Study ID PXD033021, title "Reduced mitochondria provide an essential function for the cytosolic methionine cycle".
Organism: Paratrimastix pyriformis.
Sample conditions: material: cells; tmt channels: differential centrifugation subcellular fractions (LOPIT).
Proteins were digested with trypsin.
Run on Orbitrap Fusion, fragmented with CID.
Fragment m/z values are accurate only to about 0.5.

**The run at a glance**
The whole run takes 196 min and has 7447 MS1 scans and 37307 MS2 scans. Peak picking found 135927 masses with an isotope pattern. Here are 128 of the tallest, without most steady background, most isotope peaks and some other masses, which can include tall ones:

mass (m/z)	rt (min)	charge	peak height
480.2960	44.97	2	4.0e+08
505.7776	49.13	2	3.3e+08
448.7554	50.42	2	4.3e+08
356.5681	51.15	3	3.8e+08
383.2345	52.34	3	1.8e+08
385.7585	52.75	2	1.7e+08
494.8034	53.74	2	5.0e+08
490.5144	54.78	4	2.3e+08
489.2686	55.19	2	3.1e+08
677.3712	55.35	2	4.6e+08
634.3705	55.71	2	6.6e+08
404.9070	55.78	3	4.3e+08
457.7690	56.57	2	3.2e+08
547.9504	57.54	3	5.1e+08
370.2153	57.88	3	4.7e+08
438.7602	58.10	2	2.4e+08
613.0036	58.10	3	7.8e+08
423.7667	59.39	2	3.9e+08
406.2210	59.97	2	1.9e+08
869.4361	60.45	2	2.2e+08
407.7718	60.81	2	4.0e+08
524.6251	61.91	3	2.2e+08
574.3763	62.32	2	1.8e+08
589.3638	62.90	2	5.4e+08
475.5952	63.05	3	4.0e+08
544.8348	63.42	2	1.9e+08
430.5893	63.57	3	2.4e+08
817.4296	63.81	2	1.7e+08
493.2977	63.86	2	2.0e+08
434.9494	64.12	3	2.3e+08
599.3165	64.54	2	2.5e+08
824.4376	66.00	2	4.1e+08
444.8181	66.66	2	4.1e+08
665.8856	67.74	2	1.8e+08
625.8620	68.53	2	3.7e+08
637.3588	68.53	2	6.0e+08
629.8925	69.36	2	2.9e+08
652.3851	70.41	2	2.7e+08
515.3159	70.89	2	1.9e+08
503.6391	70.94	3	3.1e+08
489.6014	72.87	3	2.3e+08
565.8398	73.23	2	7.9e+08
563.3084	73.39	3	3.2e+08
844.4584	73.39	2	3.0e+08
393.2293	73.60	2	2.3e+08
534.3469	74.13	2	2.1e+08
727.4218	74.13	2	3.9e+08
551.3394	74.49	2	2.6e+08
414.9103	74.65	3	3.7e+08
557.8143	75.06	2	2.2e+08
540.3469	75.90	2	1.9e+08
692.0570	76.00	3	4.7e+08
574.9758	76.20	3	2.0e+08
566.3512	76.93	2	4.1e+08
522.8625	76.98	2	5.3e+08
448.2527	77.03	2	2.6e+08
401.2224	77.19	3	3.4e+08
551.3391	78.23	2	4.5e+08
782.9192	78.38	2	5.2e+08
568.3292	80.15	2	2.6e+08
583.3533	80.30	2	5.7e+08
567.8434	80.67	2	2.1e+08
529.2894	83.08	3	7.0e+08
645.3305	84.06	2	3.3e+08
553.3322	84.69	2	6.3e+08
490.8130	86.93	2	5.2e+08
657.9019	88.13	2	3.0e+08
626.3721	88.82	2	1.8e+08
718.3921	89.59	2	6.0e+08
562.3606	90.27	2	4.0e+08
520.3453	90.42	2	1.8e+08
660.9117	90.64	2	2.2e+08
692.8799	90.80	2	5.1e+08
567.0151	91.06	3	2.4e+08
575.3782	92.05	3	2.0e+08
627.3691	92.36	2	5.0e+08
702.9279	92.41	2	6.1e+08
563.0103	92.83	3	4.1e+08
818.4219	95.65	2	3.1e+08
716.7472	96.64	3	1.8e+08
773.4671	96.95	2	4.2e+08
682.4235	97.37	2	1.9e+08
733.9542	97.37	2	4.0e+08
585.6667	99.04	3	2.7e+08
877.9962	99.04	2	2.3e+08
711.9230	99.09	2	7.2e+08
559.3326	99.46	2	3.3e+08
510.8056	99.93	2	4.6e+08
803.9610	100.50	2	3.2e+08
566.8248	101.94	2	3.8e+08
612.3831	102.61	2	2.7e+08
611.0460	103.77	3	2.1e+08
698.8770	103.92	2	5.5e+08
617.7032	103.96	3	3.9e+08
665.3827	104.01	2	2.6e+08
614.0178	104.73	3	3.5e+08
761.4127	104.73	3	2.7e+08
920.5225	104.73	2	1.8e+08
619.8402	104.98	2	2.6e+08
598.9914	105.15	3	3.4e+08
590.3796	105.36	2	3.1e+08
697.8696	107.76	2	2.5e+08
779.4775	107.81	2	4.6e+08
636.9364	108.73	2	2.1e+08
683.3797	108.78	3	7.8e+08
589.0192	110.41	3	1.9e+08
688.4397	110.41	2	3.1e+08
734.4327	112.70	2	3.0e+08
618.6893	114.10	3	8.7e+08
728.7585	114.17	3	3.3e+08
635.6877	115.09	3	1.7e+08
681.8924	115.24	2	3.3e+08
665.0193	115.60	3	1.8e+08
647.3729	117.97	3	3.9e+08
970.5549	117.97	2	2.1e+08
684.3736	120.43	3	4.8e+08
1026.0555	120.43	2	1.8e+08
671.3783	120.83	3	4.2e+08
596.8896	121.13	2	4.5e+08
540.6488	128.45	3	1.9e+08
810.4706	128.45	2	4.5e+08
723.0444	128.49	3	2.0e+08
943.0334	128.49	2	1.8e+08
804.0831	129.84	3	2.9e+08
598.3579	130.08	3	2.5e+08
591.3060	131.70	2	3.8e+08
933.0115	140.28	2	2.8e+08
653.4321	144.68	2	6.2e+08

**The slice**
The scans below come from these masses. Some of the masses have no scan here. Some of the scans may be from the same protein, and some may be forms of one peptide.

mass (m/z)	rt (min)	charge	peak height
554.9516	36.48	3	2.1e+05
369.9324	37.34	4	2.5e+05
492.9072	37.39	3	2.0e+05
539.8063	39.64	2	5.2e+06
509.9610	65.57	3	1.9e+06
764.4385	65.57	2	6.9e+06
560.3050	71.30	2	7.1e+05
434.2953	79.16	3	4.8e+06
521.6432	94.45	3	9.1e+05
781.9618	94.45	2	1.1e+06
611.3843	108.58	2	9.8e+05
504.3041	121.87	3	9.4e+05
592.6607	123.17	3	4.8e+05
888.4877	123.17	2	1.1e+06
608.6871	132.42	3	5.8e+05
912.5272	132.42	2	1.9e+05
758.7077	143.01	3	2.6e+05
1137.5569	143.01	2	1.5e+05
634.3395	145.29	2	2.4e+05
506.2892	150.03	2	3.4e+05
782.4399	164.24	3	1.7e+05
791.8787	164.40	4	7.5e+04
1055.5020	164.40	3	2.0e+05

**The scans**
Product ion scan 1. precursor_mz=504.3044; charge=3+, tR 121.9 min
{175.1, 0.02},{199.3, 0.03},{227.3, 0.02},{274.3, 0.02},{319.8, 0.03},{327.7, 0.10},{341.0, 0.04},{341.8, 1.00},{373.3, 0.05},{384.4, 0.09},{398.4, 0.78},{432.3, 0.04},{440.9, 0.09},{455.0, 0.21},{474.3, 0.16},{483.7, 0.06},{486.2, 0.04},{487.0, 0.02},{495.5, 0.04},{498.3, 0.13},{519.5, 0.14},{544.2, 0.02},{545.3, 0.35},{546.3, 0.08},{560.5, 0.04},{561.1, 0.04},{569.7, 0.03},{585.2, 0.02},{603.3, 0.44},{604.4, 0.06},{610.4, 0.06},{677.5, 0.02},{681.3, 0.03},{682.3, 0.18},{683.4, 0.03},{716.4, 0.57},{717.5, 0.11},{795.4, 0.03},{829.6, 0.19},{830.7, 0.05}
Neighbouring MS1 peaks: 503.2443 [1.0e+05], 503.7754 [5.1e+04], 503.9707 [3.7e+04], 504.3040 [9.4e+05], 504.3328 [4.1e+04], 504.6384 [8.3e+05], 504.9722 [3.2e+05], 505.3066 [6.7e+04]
Best match: [TMT6plex]-AMLHLIETVVR
Reliability: 99%
Alternative assignments: none in contention
From: Nuclear pore complex protein (PAPYR_5333, A0ABQ8UJ38)
What each peak is:
{175.1, 0.02} <y1>,{199.3, 0.03} <none>,{227.3, 0.02} <none>,{274.3, 0.02} <y2>,{319.8, 0.03} <none>,{327.7, 0.10} <none>,{341.0, 0.04} <none>,{341.8, 1.00} <b4++>,{373.3, 0.05} <y3>,{384.4, 0.09} <none>,{398.4, 0.78} <b5++>,{432.3, 0.04} <b2>,{440.9, 0.09} <none>,{455.0, 0.21} <b6++>,{474.3, 0.16} <y4>,{483.7, 0.06} <y8++>,{486.2, 0.04} <none>,{487.0, 0.02} <none>,{495.5, 0.04} <none>,{498.3, 0.13} <precursor-H2O+++>,{519.5, 0.14} <b7++>,{544.2, 0.02} <none>,{545.3, 0.35} <b3>,{546.3, 0.08} <b3 isotope>,{560.5, 0.04} <none>,{561.1, 0.04} <none>,{569.7, 0.03} <none>,{585.2, 0.02} <none>,{603.3, 0.44} <y5>,{604.4, 0.06} <y5 isotope>,{610.4, 0.06} <b9-H2O++>,{677.5, 0.02} <none>,{681.3, 0.03} <none>,{682.3, 0.18} <b4>,{683.4, 0.03} <b4 isotope>,{716.4, 0.57} <y6>,{717.5, 0.11} <y6 isotope>,{795.4, 0.03} <b5>,{829.6, 0.19} <y7>,{830.7, 0.05} <y7 isotope>

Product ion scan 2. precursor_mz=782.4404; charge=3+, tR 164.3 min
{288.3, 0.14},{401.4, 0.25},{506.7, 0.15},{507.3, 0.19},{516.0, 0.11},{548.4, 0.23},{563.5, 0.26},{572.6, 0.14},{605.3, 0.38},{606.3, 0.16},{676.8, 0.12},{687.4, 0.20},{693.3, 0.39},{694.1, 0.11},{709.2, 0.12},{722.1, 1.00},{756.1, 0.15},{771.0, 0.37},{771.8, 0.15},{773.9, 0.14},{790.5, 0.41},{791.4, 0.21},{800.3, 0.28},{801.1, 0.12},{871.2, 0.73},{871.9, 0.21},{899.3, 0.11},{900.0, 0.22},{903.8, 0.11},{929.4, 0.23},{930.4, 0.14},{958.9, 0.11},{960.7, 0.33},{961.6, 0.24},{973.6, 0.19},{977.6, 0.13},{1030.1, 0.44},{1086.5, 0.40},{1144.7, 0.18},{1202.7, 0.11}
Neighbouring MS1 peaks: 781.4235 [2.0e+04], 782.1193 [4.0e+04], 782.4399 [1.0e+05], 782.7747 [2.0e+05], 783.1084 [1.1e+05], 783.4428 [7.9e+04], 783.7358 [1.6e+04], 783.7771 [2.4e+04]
Best match: [TMT6plex]-TNEILETLNQGINAGFLLR
Reliability: 99%
Alternative assignments: none in contention
From: Disheveled-associated activator of morphogenesis 1 (PAPYR_9395, A0ABQ8U8J3)
What each peak is:
{288.3, 0.14} <y2>,{401.4, 0.25} <y3>,{506.7, 0.15} <none>,{507.3, 0.19} <none>,{516.0, 0.11} <none>,{548.4, 0.23} <y4>,{563.5, 0.26} <none>,{572.6, 0.14} <none>,{605.3, 0.38} <y5>,{606.3, 0.16} <y5 isotope>,{676.8, 0.12} <none>,{687.4, 0.20} <b4>,{693.3, 0.39} <b10++>,{694.1, 0.11} <none>,{709.2, 0.12} <y13++>,{722.1, 1.00} <b11++>,{756.1, 0.15} <none>,{771.0, 0.37} <none>,{771.8, 0.15} <none>,{773.9, 0.14} <none>,{790.5, 0.41} <y7>,{791.4, 0.21} <y7 isotope>,{800.3, 0.28} <b5>,{801.1, 0.12} <b5 isotope>,{871.2, 0.73} <b14++>,{871.9, 0.21} <none>,{899.3, 0.11} <none>,{900.0, 0.22} <b15++>,{903.8, 0.11} <y8>,{929.4, 0.23} <b6>,{930.4, 0.14} <b6 isotope>,{958.9, 0.11} <none>,{960.7, 0.33} <y9>,{961.6, 0.24} <y9 isotope>,{973.6, 0.19} <none>,{977.6, 0.13} <none>,{1030.1, 0.44} <b17++>,{1086.5, 0.40} <b18++>,{1144.7, 0.18} <none>,{1202.7, 0.11} <y11>

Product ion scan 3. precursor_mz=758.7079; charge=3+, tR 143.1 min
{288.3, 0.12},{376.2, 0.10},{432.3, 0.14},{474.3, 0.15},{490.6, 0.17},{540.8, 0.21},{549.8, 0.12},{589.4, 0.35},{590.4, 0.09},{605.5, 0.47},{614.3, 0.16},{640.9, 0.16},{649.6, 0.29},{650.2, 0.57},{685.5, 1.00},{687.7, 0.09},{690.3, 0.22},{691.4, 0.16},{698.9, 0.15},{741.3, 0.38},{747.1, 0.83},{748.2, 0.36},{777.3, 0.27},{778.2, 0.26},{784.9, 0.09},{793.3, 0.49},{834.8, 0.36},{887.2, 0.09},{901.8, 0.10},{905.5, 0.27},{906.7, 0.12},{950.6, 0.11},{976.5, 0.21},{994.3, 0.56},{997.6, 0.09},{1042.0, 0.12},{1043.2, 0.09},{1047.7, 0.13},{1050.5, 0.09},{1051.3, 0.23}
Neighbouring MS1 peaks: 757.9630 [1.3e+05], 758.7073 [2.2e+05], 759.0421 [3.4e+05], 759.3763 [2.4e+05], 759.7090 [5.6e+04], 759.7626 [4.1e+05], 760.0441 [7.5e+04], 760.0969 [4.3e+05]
Best match: [TMT6plex]-MAPSFSFTEAAQSTDWLR
Reliability: 99%
Alternative assignments: none in contention
From: DEAD-box ATP-dependent RNA helicase 28 (PAPYR_582, A0ABQ8UTZ3)
What each peak is:
{288.3, 0.12} <y2>,{376.2, 0.10} <none>,{432.3, 0.14} <b2>,{474.3, 0.15} <y3>,{490.6, 0.17} <none>,{540.8, 0.21} <none>,{549.8, 0.12} <none>,{589.4, 0.35} <y4>,{590.4, 0.09} <y4 isotope>,{605.5, 0.47} <b9-H2O++>,{614.3, 0.16} <b9++>,{640.9, 0.16} <b10-H2O++>,{649.6, 0.29} <none>,{650.2, 0.57} <b10++>,{685.5, 1.00} <b11++>,{687.7, 0.09} <none>,{690.3, 0.22} <y5>,{691.4, 0.16} <none>,{698.9, 0.15} <none>,{741.3, 0.38} <none>,{747.1, 0.83} <none>,{748.2, 0.36} <none>,{777.3, 0.27} <none>,{778.2, 0.26} <none>,{784.9, 0.09} <none>,{793.3, 0.49} <b13++>,{834.8, 0.36} <b14-H2O++>,{887.2, 0.09} <none>,{901.8, 0.10} <none>,{905.5, 0.27} <y7>,{906.7, 0.12} <y7 isotope>,{950.6, 0.11} <none>,{976.5, 0.21} <y8>,{994.3, 0.56} <b16++>,{997.6, 0.09} <b7>,{1042.0, 0.12} <none>,{1043.2, 0.09} <none>,{1047.7, 0.13} <y9>,{1050.5, 0.09} <b17++>,{1051.3, 0.23} <none>

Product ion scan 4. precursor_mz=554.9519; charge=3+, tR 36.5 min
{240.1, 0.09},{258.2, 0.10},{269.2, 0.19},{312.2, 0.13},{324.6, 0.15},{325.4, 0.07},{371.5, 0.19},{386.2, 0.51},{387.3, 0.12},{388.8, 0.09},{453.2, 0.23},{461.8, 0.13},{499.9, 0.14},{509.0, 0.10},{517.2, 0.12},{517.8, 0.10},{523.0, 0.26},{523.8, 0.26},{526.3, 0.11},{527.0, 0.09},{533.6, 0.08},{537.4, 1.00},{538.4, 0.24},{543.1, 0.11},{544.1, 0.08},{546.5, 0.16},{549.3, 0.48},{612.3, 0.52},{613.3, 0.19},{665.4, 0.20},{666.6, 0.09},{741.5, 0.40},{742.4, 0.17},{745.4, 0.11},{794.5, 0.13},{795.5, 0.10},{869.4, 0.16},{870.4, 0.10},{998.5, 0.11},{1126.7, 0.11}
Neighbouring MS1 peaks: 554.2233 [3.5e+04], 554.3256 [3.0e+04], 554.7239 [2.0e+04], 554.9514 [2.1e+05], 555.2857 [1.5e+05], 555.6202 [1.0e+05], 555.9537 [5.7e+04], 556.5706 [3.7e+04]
Best match: [TMT6plex]-GVPEQ[Deamidated]QEQPQHR
Reliability: 98%
Alternative assignments: none in contention
From: 40S ribosomal protein S20 (PAPYR_1964, A0ABQ8UUI0)
What each peak is:
{240.1, 0.09} <none>,{258.2, 0.10} <none>,{269.2, 0.19} <y4++>,{312.2, 0.13} <y2>,{324.6, 0.15} <none>,{325.4, 0.07} <none>,{371.5, 0.19} <none>,{386.2, 0.51} <b2>,{387.3, 0.12} <b2 isotope>,{388.8, 0.09} <none>,{453.2, 0.23} <none>,{461.8, 0.13} <y7++>,{499.9, 0.14} <b7++>,{509.0, 0.10} <none>,{517.2, 0.12} <none>,{517.8, 0.10} <none>,{523.0, 0.26} <none>,{523.8, 0.26} <none>,{526.3, 0.11} <y8++>,{527.0, 0.09} <none>,{533.6, 0.08} <none>,{537.4, 1.00} <y4>,{538.4, 0.24} <y4 isotope>,{543.1, 0.11} <none>,{544.1, 0.08} <none>,{546.5, 0.16} <none>,{549.3, 0.48} <precursor-H2O+++>,{612.3, 0.52} <b9++ or b4>,{613.3, 0.19} <none>,{665.4, 0.20} <y5>,{666.6, 0.09} <y5 isotope>,{741.5, 0.40} <b5>,{742.4, 0.17} <b5 isotope>,{745.4, 0.11} <none>,{794.5, 0.13} <y6>,{795.5, 0.10} <none>,{869.4, 0.16} <b6>,{870.4, 0.10} <b6 isotope>,{998.5, 0.11} <b7>,{1126.7, 0.11} <b8>

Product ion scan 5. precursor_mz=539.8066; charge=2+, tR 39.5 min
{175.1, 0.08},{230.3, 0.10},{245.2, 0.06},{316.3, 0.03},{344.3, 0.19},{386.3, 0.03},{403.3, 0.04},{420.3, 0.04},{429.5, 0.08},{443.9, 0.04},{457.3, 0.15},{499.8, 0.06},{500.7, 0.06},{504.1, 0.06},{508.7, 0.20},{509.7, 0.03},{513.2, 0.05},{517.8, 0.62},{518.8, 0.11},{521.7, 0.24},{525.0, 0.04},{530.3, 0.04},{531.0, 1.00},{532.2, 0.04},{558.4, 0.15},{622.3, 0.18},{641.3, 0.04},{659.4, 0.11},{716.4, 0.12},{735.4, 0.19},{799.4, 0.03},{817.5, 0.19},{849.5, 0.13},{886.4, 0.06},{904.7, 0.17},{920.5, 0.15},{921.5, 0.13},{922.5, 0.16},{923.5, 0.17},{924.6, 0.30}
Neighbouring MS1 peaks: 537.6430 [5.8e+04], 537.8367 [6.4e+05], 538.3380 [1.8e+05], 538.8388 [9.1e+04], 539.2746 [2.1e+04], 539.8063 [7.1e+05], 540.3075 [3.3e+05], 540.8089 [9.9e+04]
Best match: [TMT6plex]-NLTTGTSR
Reliability: 99%
Alternative assignments: none in contention
From: WWE domain-containing protein (PAPYR_11311, A0ABQ8U887)
What each peak is:
{175.1, 0.08} <y1>,{230.3, 0.10} <none>,{245.2, 0.06} <y2-NH3>,{316.3, 0.03} <a1>,{344.3, 0.19} <b1>,{386.3, 0.03} <none>,{403.3, 0.04} <y4-NH3>,{420.3, 0.04} <y4>,{429.5, 0.08} <none>,{443.9, 0.04} <none>,{457.3, 0.15} <b2>,{499.8, 0.06} <none>,{500.7, 0.06} <none>,{504.1, 0.06} <none>,{508.7, 0.20} <none>,{509.7, 0.03} <none>,{513.2, 0.05} <none>,{517.8, 0.62} <none>,{518.8, 0.11} <none>,{521.7, 0.24} <none>,{525.0, 0.04} <none>,{530.3, 0.04} <none>,{531.0, 1.00} <precursor-H2O++>,{532.2, 0.04} <none>,{558.4, 0.15} <b3>,{622.3, 0.18} <y6>,{641.3, 0.04} <b4-H2O>,{659.4, 0.11} <b4>,{716.4, 0.12} <b5>,{735.4, 0.19} <y7>,{799.4, 0.03} <b6-H2O>,{817.5, 0.19} <b6>,{849.5, 0.13} <none>,{886.4, 0.06} <b7-H2O>,{904.7, 0.17} <none>,{920.5, 0.15} <none>,{921.5, 0.13} <none>,{922.5, 0.16} <none>,{923.5, 0.17} <none>,{924.6, 0.30} <none>

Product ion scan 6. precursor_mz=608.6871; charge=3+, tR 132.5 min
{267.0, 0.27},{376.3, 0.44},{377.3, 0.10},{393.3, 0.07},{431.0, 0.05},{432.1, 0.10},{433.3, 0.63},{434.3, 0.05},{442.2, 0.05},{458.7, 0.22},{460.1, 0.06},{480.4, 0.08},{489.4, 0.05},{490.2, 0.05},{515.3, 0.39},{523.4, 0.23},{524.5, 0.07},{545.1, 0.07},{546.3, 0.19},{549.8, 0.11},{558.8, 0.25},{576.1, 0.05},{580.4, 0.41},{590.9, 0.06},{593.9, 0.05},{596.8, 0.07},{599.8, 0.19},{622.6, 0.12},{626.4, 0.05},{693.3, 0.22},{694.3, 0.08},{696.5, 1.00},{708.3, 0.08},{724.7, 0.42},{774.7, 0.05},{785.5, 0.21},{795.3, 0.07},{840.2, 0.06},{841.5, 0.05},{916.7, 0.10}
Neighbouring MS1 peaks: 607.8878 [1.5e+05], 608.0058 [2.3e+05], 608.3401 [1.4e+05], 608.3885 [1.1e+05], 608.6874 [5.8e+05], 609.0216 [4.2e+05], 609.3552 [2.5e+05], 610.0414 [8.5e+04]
Best match: [TMT6plex]-ASNLGIMLSQFGK[TMT6plex]
Reliability: 99%
Alternative assignments: none in contention
From: Disheveled-associated activator of morphogenesis 1 (PAPYR_9395, A0ABQ8U8J3)
What each peak is:
{267.0, 0.27} <none>,{376.3, 0.44} <y1>,{377.3, 0.10} <y1 isotope>,{393.3, 0.07} <b6++>,{431.0, 0.05} <none>,{432.1, 0.10} <none>,{433.3, 0.63} <y2>,{434.3, 0.05} <y2 isotope>,{442.2, 0.05} <none>,{458.7, 0.22} <b7++>,{460.1, 0.06} <none>,{480.4, 0.08} <none>,{489.4, 0.05} <none>,{490.2, 0.05} <none>,{515.3, 0.39} <b8++>,{523.4, 0.23} <none>,{524.5, 0.07} <none>,{545.1, 0.07} <none>,{546.3, 0.19} <none>,{549.8, 0.11} <b9-H2O++>,{558.8, 0.25} <b9++>,{576.1, 0.05} <none>,{580.4, 0.41} <y3>,{590.9, 0.06} <none>,{593.9, 0.05} <none>,{596.8, 0.07} <none>,{599.8, 0.19} <none>,{622.6, 0.12} <none>,{626.4, 0.05} <none>,{693.3, 0.22} <none>,{694.3, 0.08} <none>,{696.5, 1.00} <b11++>,{708.3, 0.08} <y4>,{724.7, 0.42} <b12++>,{774.7, 0.05} <none>,{785.5, 0.21} <b6>,{795.3, 0.07} <none>,{840.2, 0.06} <none>,{841.5, 0.05} <none>,{916.7, 0.10} <none>

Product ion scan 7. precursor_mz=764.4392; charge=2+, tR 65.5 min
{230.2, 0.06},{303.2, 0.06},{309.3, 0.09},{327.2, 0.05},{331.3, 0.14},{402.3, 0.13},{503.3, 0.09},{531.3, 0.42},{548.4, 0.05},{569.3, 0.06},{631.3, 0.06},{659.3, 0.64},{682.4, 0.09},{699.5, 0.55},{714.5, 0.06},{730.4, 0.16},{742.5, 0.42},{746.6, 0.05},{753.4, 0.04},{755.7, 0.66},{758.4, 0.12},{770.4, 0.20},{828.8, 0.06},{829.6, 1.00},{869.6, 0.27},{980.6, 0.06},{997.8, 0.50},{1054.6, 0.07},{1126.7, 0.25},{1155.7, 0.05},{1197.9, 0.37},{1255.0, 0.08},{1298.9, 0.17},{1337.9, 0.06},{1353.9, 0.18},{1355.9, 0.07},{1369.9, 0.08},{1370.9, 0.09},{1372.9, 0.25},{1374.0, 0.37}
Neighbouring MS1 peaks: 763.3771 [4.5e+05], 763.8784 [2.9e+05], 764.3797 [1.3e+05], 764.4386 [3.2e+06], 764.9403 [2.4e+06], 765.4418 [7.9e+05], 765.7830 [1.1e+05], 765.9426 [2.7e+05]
Best match: [TMT6plex]-TAEQVAPQTVVR
Reliability: 99%
Alternative assignments: none in contention
From: Ribosome biogenesis protein RLP24 (PAPYR_8883, A0ABQ8UCE0)
What each peak is:
{230.2, 0.06} <none>,{303.2, 0.06} <a1>,{309.3, 0.09} <none>,{327.2, 0.05} <none>,{331.3, 0.14} <b1>,{402.3, 0.13} <b2>,{503.3, 0.09} <a3>,{531.3, 0.42} <b3>,{548.4, 0.05} <none>,{569.3, 0.06} <none>,{631.3, 0.06} <a4>,{659.3, 0.64} <b4>,{682.4, 0.09} <y6-NH3>,{699.5, 0.55} <y6>,{714.5, 0.06} <none>,{730.4, 0.16} <a5>,{742.5, 0.42} <none>,{746.6, 0.05} <none>,{753.4, 0.04} <y7-NH3>,{755.7, 0.66} <precursor-H2O++>,{758.4, 0.12} <b5>,{770.4, 0.20} <y7>,{828.8, 0.06} <none>,{829.6, 1.00} <b6>,{869.6, 0.27} <y8>,{980.6, 0.06} <y9-NH3>,{997.8, 0.50} <y9>,{1054.6, 0.07} <b8>,{1126.7, 0.25} <y10>,{1155.7, 0.05} <b9>,{1197.9, 0.37} <y11>,{1255.0, 0.08} <b10>,{1298.9, 0.17} <none>,{1337.9, 0.06} <none>,{1353.9, 0.18} <b11>,{1355.9, 0.07} <none>,{1369.9, 0.08} <none>,{1370.9, 0.09} <none>,{1372.9, 0.25} <none>,{1374.0, 0.37} <none>

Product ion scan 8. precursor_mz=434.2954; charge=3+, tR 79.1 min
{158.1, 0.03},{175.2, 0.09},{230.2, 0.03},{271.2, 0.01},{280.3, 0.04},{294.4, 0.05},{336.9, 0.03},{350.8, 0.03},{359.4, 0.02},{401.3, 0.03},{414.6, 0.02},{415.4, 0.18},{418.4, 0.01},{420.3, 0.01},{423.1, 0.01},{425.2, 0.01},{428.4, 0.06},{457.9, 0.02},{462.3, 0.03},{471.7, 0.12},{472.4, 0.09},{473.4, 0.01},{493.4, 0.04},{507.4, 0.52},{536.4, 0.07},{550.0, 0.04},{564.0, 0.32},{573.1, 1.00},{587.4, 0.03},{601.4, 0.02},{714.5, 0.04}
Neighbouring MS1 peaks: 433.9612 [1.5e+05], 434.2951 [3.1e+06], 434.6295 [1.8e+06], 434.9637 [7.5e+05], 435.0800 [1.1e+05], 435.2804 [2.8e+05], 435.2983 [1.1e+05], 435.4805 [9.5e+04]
Best match: [TMT6plex]-K[TMT6plex]ELIAIR
Reliability: 85%
Alternative assignments: none in contention
From: Ubiquitin-conjugating enzyme E2 D2B (PAPYR_2329, A0ABQ8UQ58)
What each peak is:
{158.1, 0.03} <y1-NH3>,{175.2, 0.09} <y1>,{230.2, 0.03} <none>,{271.2, 0.01} <none>,{280.3, 0.04} <none>,{294.4, 0.05} <b1++>,{336.9, 0.03} <none>,{350.8, 0.03} <none>,{359.4, 0.02} <none>,{401.3, 0.03} <none>,{414.6, 0.02} <none>,{415.4, 0.18} <b3++>,{418.4, 0.01} <none>,{420.3, 0.01} <none>,{423.1, 0.01} <none>,{425.2, 0.01} <none>,{428.4, 0.06} <precursor-H2O+++>,{457.9, 0.02} <none>,{462.3, 0.03} <none>,{471.7, 0.12} <b4++>,{472.4, 0.09} <y4>,{473.4, 0.01} <y4 isotope>,{493.4, 0.04} <none>,{507.4, 0.52} <b5++>,{536.4, 0.07} <none>,{550.0, 0.04} <none>,{564.0, 0.32} <b6++>,{573.1, 1.00} <none>,{587.4, 0.03} <b1>,{601.4, 0.02} <none>,{714.5, 0.04} <y6>

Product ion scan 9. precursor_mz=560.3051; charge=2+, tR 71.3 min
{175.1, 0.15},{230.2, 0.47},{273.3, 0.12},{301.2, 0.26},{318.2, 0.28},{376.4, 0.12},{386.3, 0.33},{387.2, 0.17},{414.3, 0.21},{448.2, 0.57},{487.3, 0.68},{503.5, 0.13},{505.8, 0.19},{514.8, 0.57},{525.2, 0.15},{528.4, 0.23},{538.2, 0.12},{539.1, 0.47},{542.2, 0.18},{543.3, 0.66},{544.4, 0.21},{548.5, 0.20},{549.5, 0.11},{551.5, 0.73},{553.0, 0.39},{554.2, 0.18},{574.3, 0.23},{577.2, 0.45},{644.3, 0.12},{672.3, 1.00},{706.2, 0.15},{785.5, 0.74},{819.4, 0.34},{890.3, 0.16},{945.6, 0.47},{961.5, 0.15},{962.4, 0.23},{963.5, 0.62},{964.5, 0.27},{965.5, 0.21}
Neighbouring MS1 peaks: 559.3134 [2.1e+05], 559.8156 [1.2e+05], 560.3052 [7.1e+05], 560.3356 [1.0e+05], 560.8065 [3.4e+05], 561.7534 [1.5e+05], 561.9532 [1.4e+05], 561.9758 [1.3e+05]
Best match: [TMT6plex]-ALEELC[Carbamidomethyl]R
Reliability: 95%
Alternative assignments: none in contention
From: Taxilin beta (PAPYR_12478, A0ABQ8U1V0)
What each peak is:
{175.1, 0.15} <y1>,{230.2, 0.47} <none>,{273.3, 0.12} <a1>,{301.2, 0.26} <b1>,{318.2, 0.28} <y2-NH3>,{376.4, 0.12} <none>,{386.3, 0.33} <a2>,{387.2, 0.17} <none>,{414.3, 0.21} <b2>,{448.2, 0.57} <y3>,{487.3, 0.68} <none>,{503.5, 0.13} <none>,{505.8, 0.19} <none>,{514.8, 0.57} <none>,{525.2, 0.15} <none>,{528.4, 0.23} <none>,{538.2, 0.12} <none>,{539.1, 0.47} <none>,{542.2, 0.18} <none>,{543.3, 0.66} <b3>,{544.4, 0.21} <b3 isotope>,{548.5, 0.20} <none>,{549.5, 0.11} <none>,{551.5, 0.73} <precursor-H2O++>,{553.0, 0.39} <none>,{554.2, 0.18} <none>,{574.3, 0.23} <none>,{577.2, 0.45} <y4>,{644.3, 0.12} <none>,{672.3, 1.00} <b4>,{706.2, 0.15} <y5>,{785.5, 0.74} <b5>,{819.4, 0.34} <y6>,{890.3, 0.16} <none>,{945.6, 0.47} <b6>,{961.5, 0.15} <none>,{962.4, 0.23} <none>,{963.5, 0.62} <none>,{964.5, 0.27} <none>,{965.5, 0.21} <none>

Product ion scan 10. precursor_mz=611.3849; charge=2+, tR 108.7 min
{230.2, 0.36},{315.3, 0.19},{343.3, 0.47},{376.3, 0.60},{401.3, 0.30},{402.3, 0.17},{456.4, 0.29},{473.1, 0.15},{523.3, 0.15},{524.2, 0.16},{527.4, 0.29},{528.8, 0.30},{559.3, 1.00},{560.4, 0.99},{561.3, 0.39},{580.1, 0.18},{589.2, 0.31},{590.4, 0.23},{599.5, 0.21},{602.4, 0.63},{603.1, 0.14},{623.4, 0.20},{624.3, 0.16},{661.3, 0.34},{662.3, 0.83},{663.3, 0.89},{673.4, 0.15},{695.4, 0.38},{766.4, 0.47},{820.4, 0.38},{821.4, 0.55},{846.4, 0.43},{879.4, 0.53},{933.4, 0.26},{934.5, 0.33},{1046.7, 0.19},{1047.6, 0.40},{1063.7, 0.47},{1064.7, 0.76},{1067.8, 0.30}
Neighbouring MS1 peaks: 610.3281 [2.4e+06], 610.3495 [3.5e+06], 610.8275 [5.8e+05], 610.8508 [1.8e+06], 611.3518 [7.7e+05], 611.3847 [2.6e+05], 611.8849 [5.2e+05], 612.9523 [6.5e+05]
Best match: [TMT6plex]-LLAGFDK[TMT6plex]
Reliability: 90%
Alternative assignments: none in contention
From: Uncharacterized protein (PAPYR_7724, A0ABQ8UCA6)
What each peak is:
{230.2, 0.36} <none>,{315.3, 0.19} <a1>,{343.3, 0.47} <b1>,{376.3, 0.60} <y1>,{401.3, 0.30} <none>,{402.3, 0.17} <none>,{456.4, 0.29} <b2>,{473.1, 0.15} <none>,{523.3, 0.15} <none>,{524.2, 0.16} <none>,{527.4, 0.29} <b3>,{528.8, 0.30} <none>,{559.3, 1.00} <none>,{560.4, 0.99} <none>,{561.3, 0.39} <none>,{580.1, 0.18} <none>,{589.2, 0.31} <none>,{590.4, 0.23} <none>,{599.5, 0.21} <none>,{602.4, 0.63} <precursor-H2O++>,{603.1, 0.14} <none>,{623.4, 0.20} <none>,{624.3, 0.16} <none>,{661.3, 0.34} <none>,{662.3, 0.83} <none>,{663.3, 0.89} <none>,{673.4, 0.15} <none>,{695.4, 0.38} <y4>,{766.4, 0.47} <y5>,{820.4, 0.38} <none>,{821.4, 0.55} <none>,{846.4, 0.43} <b6>,{879.4, 0.53} <y6>,{933.4, 0.26} <none>,{934.5, 0.33} <none>,{1046.7, 0.19} <none>,{1047.6, 0.40} <none>,{1063.7, 0.47} <none>,{1064.7, 0.76} <none>,{1067.8, 0.30} <none>

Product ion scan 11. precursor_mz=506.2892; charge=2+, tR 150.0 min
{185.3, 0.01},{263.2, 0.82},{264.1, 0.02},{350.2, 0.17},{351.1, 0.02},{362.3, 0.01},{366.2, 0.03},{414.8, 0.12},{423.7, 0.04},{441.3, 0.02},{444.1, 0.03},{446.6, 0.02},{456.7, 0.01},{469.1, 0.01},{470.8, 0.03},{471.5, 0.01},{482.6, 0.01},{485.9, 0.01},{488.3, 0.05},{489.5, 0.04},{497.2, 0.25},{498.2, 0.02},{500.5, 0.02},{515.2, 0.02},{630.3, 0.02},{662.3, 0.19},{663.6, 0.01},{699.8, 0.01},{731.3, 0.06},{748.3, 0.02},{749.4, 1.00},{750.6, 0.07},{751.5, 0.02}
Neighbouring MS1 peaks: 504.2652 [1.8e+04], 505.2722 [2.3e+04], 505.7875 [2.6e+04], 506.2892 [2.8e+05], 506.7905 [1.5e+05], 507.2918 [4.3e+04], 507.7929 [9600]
Best match: unknown

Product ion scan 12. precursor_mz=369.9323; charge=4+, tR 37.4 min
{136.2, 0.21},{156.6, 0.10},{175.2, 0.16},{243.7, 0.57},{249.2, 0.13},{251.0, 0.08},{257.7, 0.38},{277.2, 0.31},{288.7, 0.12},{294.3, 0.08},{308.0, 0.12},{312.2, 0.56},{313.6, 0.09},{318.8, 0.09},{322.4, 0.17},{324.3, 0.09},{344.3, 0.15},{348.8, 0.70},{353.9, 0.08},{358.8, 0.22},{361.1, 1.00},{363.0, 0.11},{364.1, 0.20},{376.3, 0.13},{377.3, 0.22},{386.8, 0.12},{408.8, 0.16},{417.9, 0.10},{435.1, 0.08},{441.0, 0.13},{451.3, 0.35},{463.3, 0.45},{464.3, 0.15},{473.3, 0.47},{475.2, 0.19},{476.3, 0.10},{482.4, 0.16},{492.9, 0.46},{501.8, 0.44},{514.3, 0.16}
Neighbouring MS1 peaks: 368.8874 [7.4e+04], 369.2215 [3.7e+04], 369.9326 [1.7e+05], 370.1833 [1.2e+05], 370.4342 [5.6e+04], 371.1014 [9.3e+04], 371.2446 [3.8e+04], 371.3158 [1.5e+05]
Best match: [TMT6plex]-FHEEETYHR
Reliability: 99%
Alternative assignments: none in contention
From: ELMOD3 protein (PAPYR_5868, A0ABQ8UGU4)
What each peak is:
{136.2, 0.21} <immonium Y>,{156.6, 0.10} <none>,{175.2, 0.16} <y1>,{243.7, 0.57} <none>,{249.2, 0.13} <none>,{251.0, 0.08} <none>,{257.7, 0.38} <b2++>,{277.2, 0.31} <none>,{288.7, 0.12} <y4++>,{294.3, 0.08} <none>,{308.0, 0.12} <none>,{312.2, 0.56} <y2>,{313.6, 0.09} <none>,{318.8, 0.09} <none>,{322.4, 0.17} <b3++>,{324.3, 0.09} <none>,{344.3, 0.15} <none>,{348.8, 0.70} <none>,{353.9, 0.08} <none>,{358.8, 0.22} <none>,{361.1, 1.00} <none>,{363.0, 0.11} <none>,{364.1, 0.20} <none>,{376.3, 0.13} <none>,{377.3, 0.22} <b1>,{386.8, 0.12} <b4++>,{408.8, 0.16} <none>,{417.9, 0.10} <y6++>,{435.1, 0.08} <b8+++>,{441.0, 0.13} <none>,{451.3, 0.35} <b5++>,{463.3, 0.45} <none>,{464.3, 0.15} <none>,{473.3, 0.47} <none>,{475.2, 0.19} <y3>,{476.3, 0.10} <none>,{482.4, 0.16} <y7++>,{492.9, 0.46} <b6-H2O++>,{501.8, 0.44} <b6++>,{514.3, 0.16} <b2>

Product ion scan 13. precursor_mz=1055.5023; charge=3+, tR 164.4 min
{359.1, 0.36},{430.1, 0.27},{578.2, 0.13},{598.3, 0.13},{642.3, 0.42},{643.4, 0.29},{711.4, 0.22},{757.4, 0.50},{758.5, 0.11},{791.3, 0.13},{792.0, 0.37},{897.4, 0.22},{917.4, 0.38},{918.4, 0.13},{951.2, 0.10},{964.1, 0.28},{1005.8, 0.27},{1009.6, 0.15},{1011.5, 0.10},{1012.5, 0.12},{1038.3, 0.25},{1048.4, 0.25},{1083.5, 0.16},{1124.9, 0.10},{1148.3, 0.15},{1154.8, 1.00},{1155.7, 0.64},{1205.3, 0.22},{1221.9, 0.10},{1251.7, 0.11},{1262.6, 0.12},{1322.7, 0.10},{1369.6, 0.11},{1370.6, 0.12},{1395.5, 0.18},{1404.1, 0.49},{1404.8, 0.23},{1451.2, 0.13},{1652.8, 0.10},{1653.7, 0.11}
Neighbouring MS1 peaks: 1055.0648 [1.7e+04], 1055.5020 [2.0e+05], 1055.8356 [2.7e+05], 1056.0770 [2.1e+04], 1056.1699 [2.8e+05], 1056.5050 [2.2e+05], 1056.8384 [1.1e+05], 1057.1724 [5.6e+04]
Best match: [TMT6plex]-APTVLWDAAPAQMYC[Carbamidomethyl]LVMC[Carbamidomethyl]DPDAPSR
Reliability: 99%
Alternative assignments: none in contention
From: OV-16 antigen (PAPYR_2988, A0ABQ8UNK3)
What each peak is:
{359.1, 0.36} <y3>,{430.1, 0.27} <y4>,{578.2, 0.13} <none>,{598.3, 0.13} <b4>,{642.3, 0.42} <y6>,{643.4, 0.29} <none>,{711.4, 0.22} <b5>,{757.4, 0.50} <y7>,{758.5, 0.11} <y7 isotope>,{791.3, 0.13} <b13++>,{792.0, 0.37} <none>,{897.4, 0.22} <b6>,{917.4, 0.38} <y8>,{918.4, 0.13} <y8 isotope>,{951.2, 0.10} <none>,{964.1, 0.28} <none>,{1005.8, 0.27} <y17++>,{1009.6, 0.15} <b16++>,{1011.5, 0.10} <none>,{1012.5, 0.12} <b7>,{1038.3, 0.25} <none>,{1048.4, 0.25} <y9>,{1083.5, 0.16} <b8>,{1124.9, 0.10} <b18++>,{1148.3, 0.15} <none>,{1154.8, 1.00} <none>,{1155.7, 0.64} <none>,{1205.3, 0.22} <none>,{1221.9, 0.10} <none>,{1251.7, 0.11} <b10>,{1262.6, 0.12} <none>,{1322.7, 0.10} <b11>,{1369.6, 0.11} <none>,{1370.6, 0.12} <none>,{1395.5, 0.18} <none>,{1404.1, 0.49} <b23++>,{1404.8, 0.23} <none>,{1451.2, 0.13} <none>,{1652.8, 0.10} <none>,{1653.7, 0.11} <none>

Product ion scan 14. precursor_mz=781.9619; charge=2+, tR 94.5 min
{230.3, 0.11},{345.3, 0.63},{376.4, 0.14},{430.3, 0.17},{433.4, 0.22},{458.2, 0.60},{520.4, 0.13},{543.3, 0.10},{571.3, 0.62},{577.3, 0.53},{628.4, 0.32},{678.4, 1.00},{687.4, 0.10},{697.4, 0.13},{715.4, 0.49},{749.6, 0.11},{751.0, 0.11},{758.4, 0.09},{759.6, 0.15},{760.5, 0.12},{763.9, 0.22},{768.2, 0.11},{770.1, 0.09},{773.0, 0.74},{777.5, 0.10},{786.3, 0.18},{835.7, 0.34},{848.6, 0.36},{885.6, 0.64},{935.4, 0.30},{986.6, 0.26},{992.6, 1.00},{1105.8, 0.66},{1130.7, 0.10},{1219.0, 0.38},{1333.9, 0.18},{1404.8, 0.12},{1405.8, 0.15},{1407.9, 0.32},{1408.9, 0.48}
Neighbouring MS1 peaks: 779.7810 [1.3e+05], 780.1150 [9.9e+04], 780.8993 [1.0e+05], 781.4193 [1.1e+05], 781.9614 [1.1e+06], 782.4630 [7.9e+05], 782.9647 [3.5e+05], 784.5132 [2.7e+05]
Best match: [TMT6plex]-DILGSAVTGSGK[TMT6plex]
Reliability: 99%
Alternative assignments: none in contention
From: DEAD-box ATP-dependent RNA helicase 28 (PAPYR_582, A0ABQ8UTZ3)
What each peak is:
{230.3, 0.11} <none>,{345.3, 0.63} <b1>,{376.4, 0.14} <y1>,{430.3, 0.17} <a2>,{433.4, 0.22} <y2>,{458.2, 0.60} <b2>,{520.4, 0.13} <y3>,{543.3, 0.10} <a3>,{571.3, 0.62} <b3>,{577.3, 0.53} <y4>,{628.4, 0.32} <b4>,{678.4, 1.00} <y5>,{687.4, 0.10} <a5>,{697.4, 0.13} <b5-H2O>,{715.4, 0.49} <b5>,{749.6, 0.11} <none>,{751.0, 0.11} <none>,{758.4, 0.09} <none>,{759.6, 0.15} <y6-H2O>,{760.5, 0.12} <none>,{763.9, 0.22} <none>,{768.2, 0.11} <none>,{770.1, 0.09} <none>,{773.0, 0.74} <precursor-H2O++>,{777.5, 0.10} <y6>,{786.3, 0.18} <b6>,{835.7, 0.34} <none>,{848.6, 0.36} <y7>,{885.6, 0.64} <b7>,{935.4, 0.30} <y8>,{986.6, 0.26} <b8>,{992.6, 1.00} <y9>,{1105.8, 0.66} <y10>,{1130.7, 0.10} <b10>,{1219.0, 0.38} <y11>,{1333.9, 0.18} <none>,{1404.8, 0.12} <none>,{1405.8, 0.15} <none>,{1407.9, 0.32} <none>,{1408.9, 0.48} <none>

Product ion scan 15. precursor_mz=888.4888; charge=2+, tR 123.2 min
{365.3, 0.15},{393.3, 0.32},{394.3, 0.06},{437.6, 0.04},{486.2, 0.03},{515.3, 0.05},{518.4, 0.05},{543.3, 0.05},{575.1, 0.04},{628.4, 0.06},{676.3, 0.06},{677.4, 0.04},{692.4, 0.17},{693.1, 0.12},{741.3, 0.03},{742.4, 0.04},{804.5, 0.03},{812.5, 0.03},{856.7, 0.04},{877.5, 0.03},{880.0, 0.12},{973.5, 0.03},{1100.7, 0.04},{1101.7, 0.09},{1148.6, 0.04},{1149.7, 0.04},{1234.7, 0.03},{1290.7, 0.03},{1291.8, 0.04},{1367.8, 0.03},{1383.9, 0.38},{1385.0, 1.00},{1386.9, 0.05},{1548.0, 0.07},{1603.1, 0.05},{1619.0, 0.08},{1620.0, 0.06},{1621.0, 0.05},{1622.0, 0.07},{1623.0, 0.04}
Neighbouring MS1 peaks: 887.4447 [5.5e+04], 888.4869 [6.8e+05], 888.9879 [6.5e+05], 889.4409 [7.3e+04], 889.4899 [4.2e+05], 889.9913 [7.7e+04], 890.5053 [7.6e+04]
Best match: [TMT6plex]-YPGEQC[Carbamidomethyl]ALLGAVLR
Reliability: 99%
Alternative assignments: none in contention
From: Nuclear pore complex protein (PAPYR_5333, A0ABQ8UJ38)
What each peak is:
{365.3, 0.15} <a1>,{393.3, 0.32} <b1>,{394.3, 0.06} <b1 isotope>,{437.6, 0.04} <none>,{486.2, 0.03} <none>,{515.3, 0.05} <y5>,{518.4, 0.05} <none>,{543.3, 0.05} <none>,{575.1, 0.04} <none>,{628.4, 0.06} <y6>,{676.3, 0.06} <b4>,{677.4, 0.04} <none>,{692.4, 0.17} <y13++>,{693.1, 0.12} <none>,{741.3, 0.03} <y7>,{742.4, 0.04} <none>,{804.5, 0.03} <b5>,{812.5, 0.03} <y8>,{856.7, 0.04} <none>,{877.5, 0.03} <none>,{880.0, 0.12} <none>,{973.5, 0.03} <none>,{1100.7, 0.04} <y10>,{1101.7, 0.09} <none>,{1148.6, 0.04} <b8>,{1149.7, 0.04} <none>,{1234.7, 0.03} <none>,{1290.7, 0.03} <a10>,{1291.8, 0.04} <none>,{1367.8, 0.03} <none>,{1383.9, 0.38} <y13>,{1385.0, 1.00} <none>,{1386.9, 0.05} <none>,{1548.0, 0.07} <none>,{1603.1, 0.05} <none>,{1619.0, 0.08} <none>,{1620.0, 0.06} <none>,{1621.0, 0.05} <none>,{1622.0, 0.07} <none>,{1623.0, 0.04} <none>

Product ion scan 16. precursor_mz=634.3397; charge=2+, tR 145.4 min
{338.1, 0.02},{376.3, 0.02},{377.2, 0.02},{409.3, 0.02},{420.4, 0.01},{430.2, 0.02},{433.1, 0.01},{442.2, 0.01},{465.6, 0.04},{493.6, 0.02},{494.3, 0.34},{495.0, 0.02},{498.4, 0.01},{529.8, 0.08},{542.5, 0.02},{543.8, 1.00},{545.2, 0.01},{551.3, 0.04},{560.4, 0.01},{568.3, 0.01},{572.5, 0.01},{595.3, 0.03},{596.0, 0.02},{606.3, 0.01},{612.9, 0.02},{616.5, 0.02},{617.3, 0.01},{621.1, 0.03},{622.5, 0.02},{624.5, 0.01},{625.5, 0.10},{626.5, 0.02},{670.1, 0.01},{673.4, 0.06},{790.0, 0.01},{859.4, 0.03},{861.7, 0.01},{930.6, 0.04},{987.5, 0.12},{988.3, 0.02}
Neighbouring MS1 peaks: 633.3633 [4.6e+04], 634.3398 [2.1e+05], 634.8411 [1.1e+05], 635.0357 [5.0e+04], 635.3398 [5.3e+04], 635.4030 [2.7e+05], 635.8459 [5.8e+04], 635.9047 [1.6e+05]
Best match: [TMT6plex]-IC[Carbamidomethyl]AVWAGVY
Reliability: 85%
Alternative assignments: none in contention
From: Rab proteins geranylgeranyltransferase component A (PAPYR_4445, A0ABQ8UKE3)
What each peak is:
{338.1, 0.02} <none>,{376.3, 0.02} <none>,{377.2, 0.02} <none>,{409.3, 0.02} <y4>,{420.4, 0.01} <none>,{430.2, 0.02} <none>,{433.1, 0.01} <none>,{442.2, 0.01} <none>,{465.6, 0.04} <none>,{493.6, 0.02} <none>,{494.3, 0.34} <none>,{495.0, 0.02} <none>,{498.4, 0.01} <none>,{529.8, 0.08} <none>,{542.5, 0.02} <none>,{543.8, 1.00} <none>,{545.2, 0.01} <none>,{551.3, 0.04} <none>,{560.4, 0.01} <none>,{568.3, 0.01} <none>,{572.5, 0.01} <none>,{595.3, 0.03} <y5>,{596.0, 0.02} <none>,{606.3, 0.01} <none>,{612.9, 0.02} <none>,{616.5, 0.02} <none>,{617.3, 0.01} <none>,{621.1, 0.03} <none>,{622.5, 0.02} <none>,{624.5, 0.01} <none>,{625.5, 0.10} <precursor-H2O++>,{626.5, 0.02} <none>,{670.1, 0.01} <none>,{673.4, 0.06} <b4>,{790.0, 0.01} <none>,{859.4, 0.03} <b5>,{861.7, 0.01} <none>,{930.6, 0.04} <b6>,{987.5, 0.12} <b7>,{988.3, 0.02} <b7 isotope>

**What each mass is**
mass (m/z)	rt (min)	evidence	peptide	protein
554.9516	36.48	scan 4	[TMT6plex]-GVPEQ[Deamidated]QEQPQHR	40S ribosomal protein S20 (A0ABQ8UUI0)
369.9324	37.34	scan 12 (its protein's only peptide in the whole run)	[TMT6plex]-FHEEETYHR	ELMOD3 protein (A0ABQ8UGU4) (rests on one peptide)
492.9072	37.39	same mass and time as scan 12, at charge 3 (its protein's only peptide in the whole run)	[TMT6plex]-FHEEETYHR	ELMOD3 protein (A0ABQ8UGU4) (rests on one peptide)
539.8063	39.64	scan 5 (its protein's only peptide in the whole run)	[TMT6plex]-NLTTGTSR	WWE domain-containing protein (A0ABQ8U887) (rests on one peptide)
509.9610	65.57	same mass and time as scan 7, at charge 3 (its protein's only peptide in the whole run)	[TMT6plex]-TAEQVAPQTVVR	Ribosome biogenesis protein RLP24 (A0ABQ8UCE0) (rests on one peptide)
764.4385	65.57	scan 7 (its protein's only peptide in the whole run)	[TMT6plex]-TAEQVAPQTVVR	Ribosome biogenesis protein RLP24 (A0ABQ8UCE0) (rests on one peptide)
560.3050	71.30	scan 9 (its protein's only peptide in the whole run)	[TMT6plex]-ALEELC[Carbamidomethyl]R	Taxilin beta (A0ABQ8U1V0) (rests on one peptide)
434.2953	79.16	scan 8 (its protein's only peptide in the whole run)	[TMT6plex]-K[TMT6plex]ELIAIR	Ubiquitin-conjugating enzyme E2 D2B (A0ABQ8UQ58) (rests on one peptide)
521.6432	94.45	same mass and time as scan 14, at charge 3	[TMT6plex]-DILGSAVTGSGK[TMT6plex]	DEAD-box ATP-dependent RNA helicase 28 (A0ABQ8UTZ3)
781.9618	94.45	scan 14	[TMT6plex]-DILGSAVTGSGK[TMT6plex]	DEAD-box ATP-dependent RNA helicase 28 (A0ABQ8UTZ3)
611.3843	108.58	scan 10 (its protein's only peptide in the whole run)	[TMT6plex]-LLAGFDK[TMT6plex]	Uncharacterized protein (A0ABQ8UCA6) (rests on one peptide)
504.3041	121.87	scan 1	[TMT6plex]-AMLHLIETVVR	Nuclear pore complex protein (A0ABQ8UJ38)
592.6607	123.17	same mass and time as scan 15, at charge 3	[TMT6plex]-YPGEQC[Carbamidomethyl]ALLGAVLR	Nuclear pore complex protein (A0ABQ8UJ38)
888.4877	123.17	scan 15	[TMT6plex]-YPGEQC[Carbamidomethyl]ALLGAVLR	Nuclear pore complex protein (A0ABQ8UJ38)
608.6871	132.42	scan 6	[TMT6plex]-ASNLGIMLSQFGK[TMT6plex]	Disheveled-associated activator of morphogenesis 1 (A0ABQ8U8J3)
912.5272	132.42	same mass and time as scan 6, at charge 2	[TMT6plex]-ASNLGIMLSQFGK[TMT6plex]	Disheveled-associated activator of morphogenesis 1 (A0ABQ8U8J3)
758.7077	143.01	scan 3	[TMT6plex]-MAPSFSFTEAAQSTDWLR	DEAD-box ATP-dependent RNA helicase 28 (A0ABQ8UTZ3)
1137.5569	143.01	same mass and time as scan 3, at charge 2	[TMT6plex]-MAPSFSFTEAAQSTDWLR	DEAD-box ATP-dependent RNA helicase 28 (A0ABQ8UTZ3)
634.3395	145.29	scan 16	[TMT6plex]-IC[Carbamidomethyl]AVWAGVY	Rab proteins geranylgeranyltransferase component A (A0ABQ8UKE3)
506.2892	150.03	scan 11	unassigned	-
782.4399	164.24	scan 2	[TMT6plex]-TNEILETLNQGINAGFLLR	Disheveled-associated activator of morphogenesis 1 (A0ABQ8U8J3)
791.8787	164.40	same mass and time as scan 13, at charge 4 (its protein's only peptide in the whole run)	[TMT6plex]-APTVLWDAAPAQMYC[Carbamidomethyl]LVMC[Carbamidomethyl]DPDAPSR	OV-16 antigen (A0ABQ8UNK3) (rests on one peptide)
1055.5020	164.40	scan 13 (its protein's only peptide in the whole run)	[TMT6plex]-APTVLWDAAPAQMYC[Carbamidomethyl]LVMC[Carbamidomethyl]DPDAPSR	OV-16 antigen (A0ABQ8UNK3) (rests on one peptide)

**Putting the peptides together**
- Scans 1 and 15: 2 peptides of Nuclear pore complex protein (PAPYR_5333, A0ABQ8UJ38). These scans cover residues 214-224 and 380-393 of its 1685 residues.
- Scans 2 and 6: 2 peptides of Disheveled-associated activator of morphogenesis 1 (PAPYR_9395, A0ABQ8U8J3). These scans cover residues 208-220 and 581-599 of its 1197 residues.
- Scans 3 and 14: 2 peptides of DEAD-box ATP-dependent RNA helicase 28 (PAPYR_582, A0ABQ8UTZ3). These scans cover residues 90-107 and 254-265 of its 813 residues.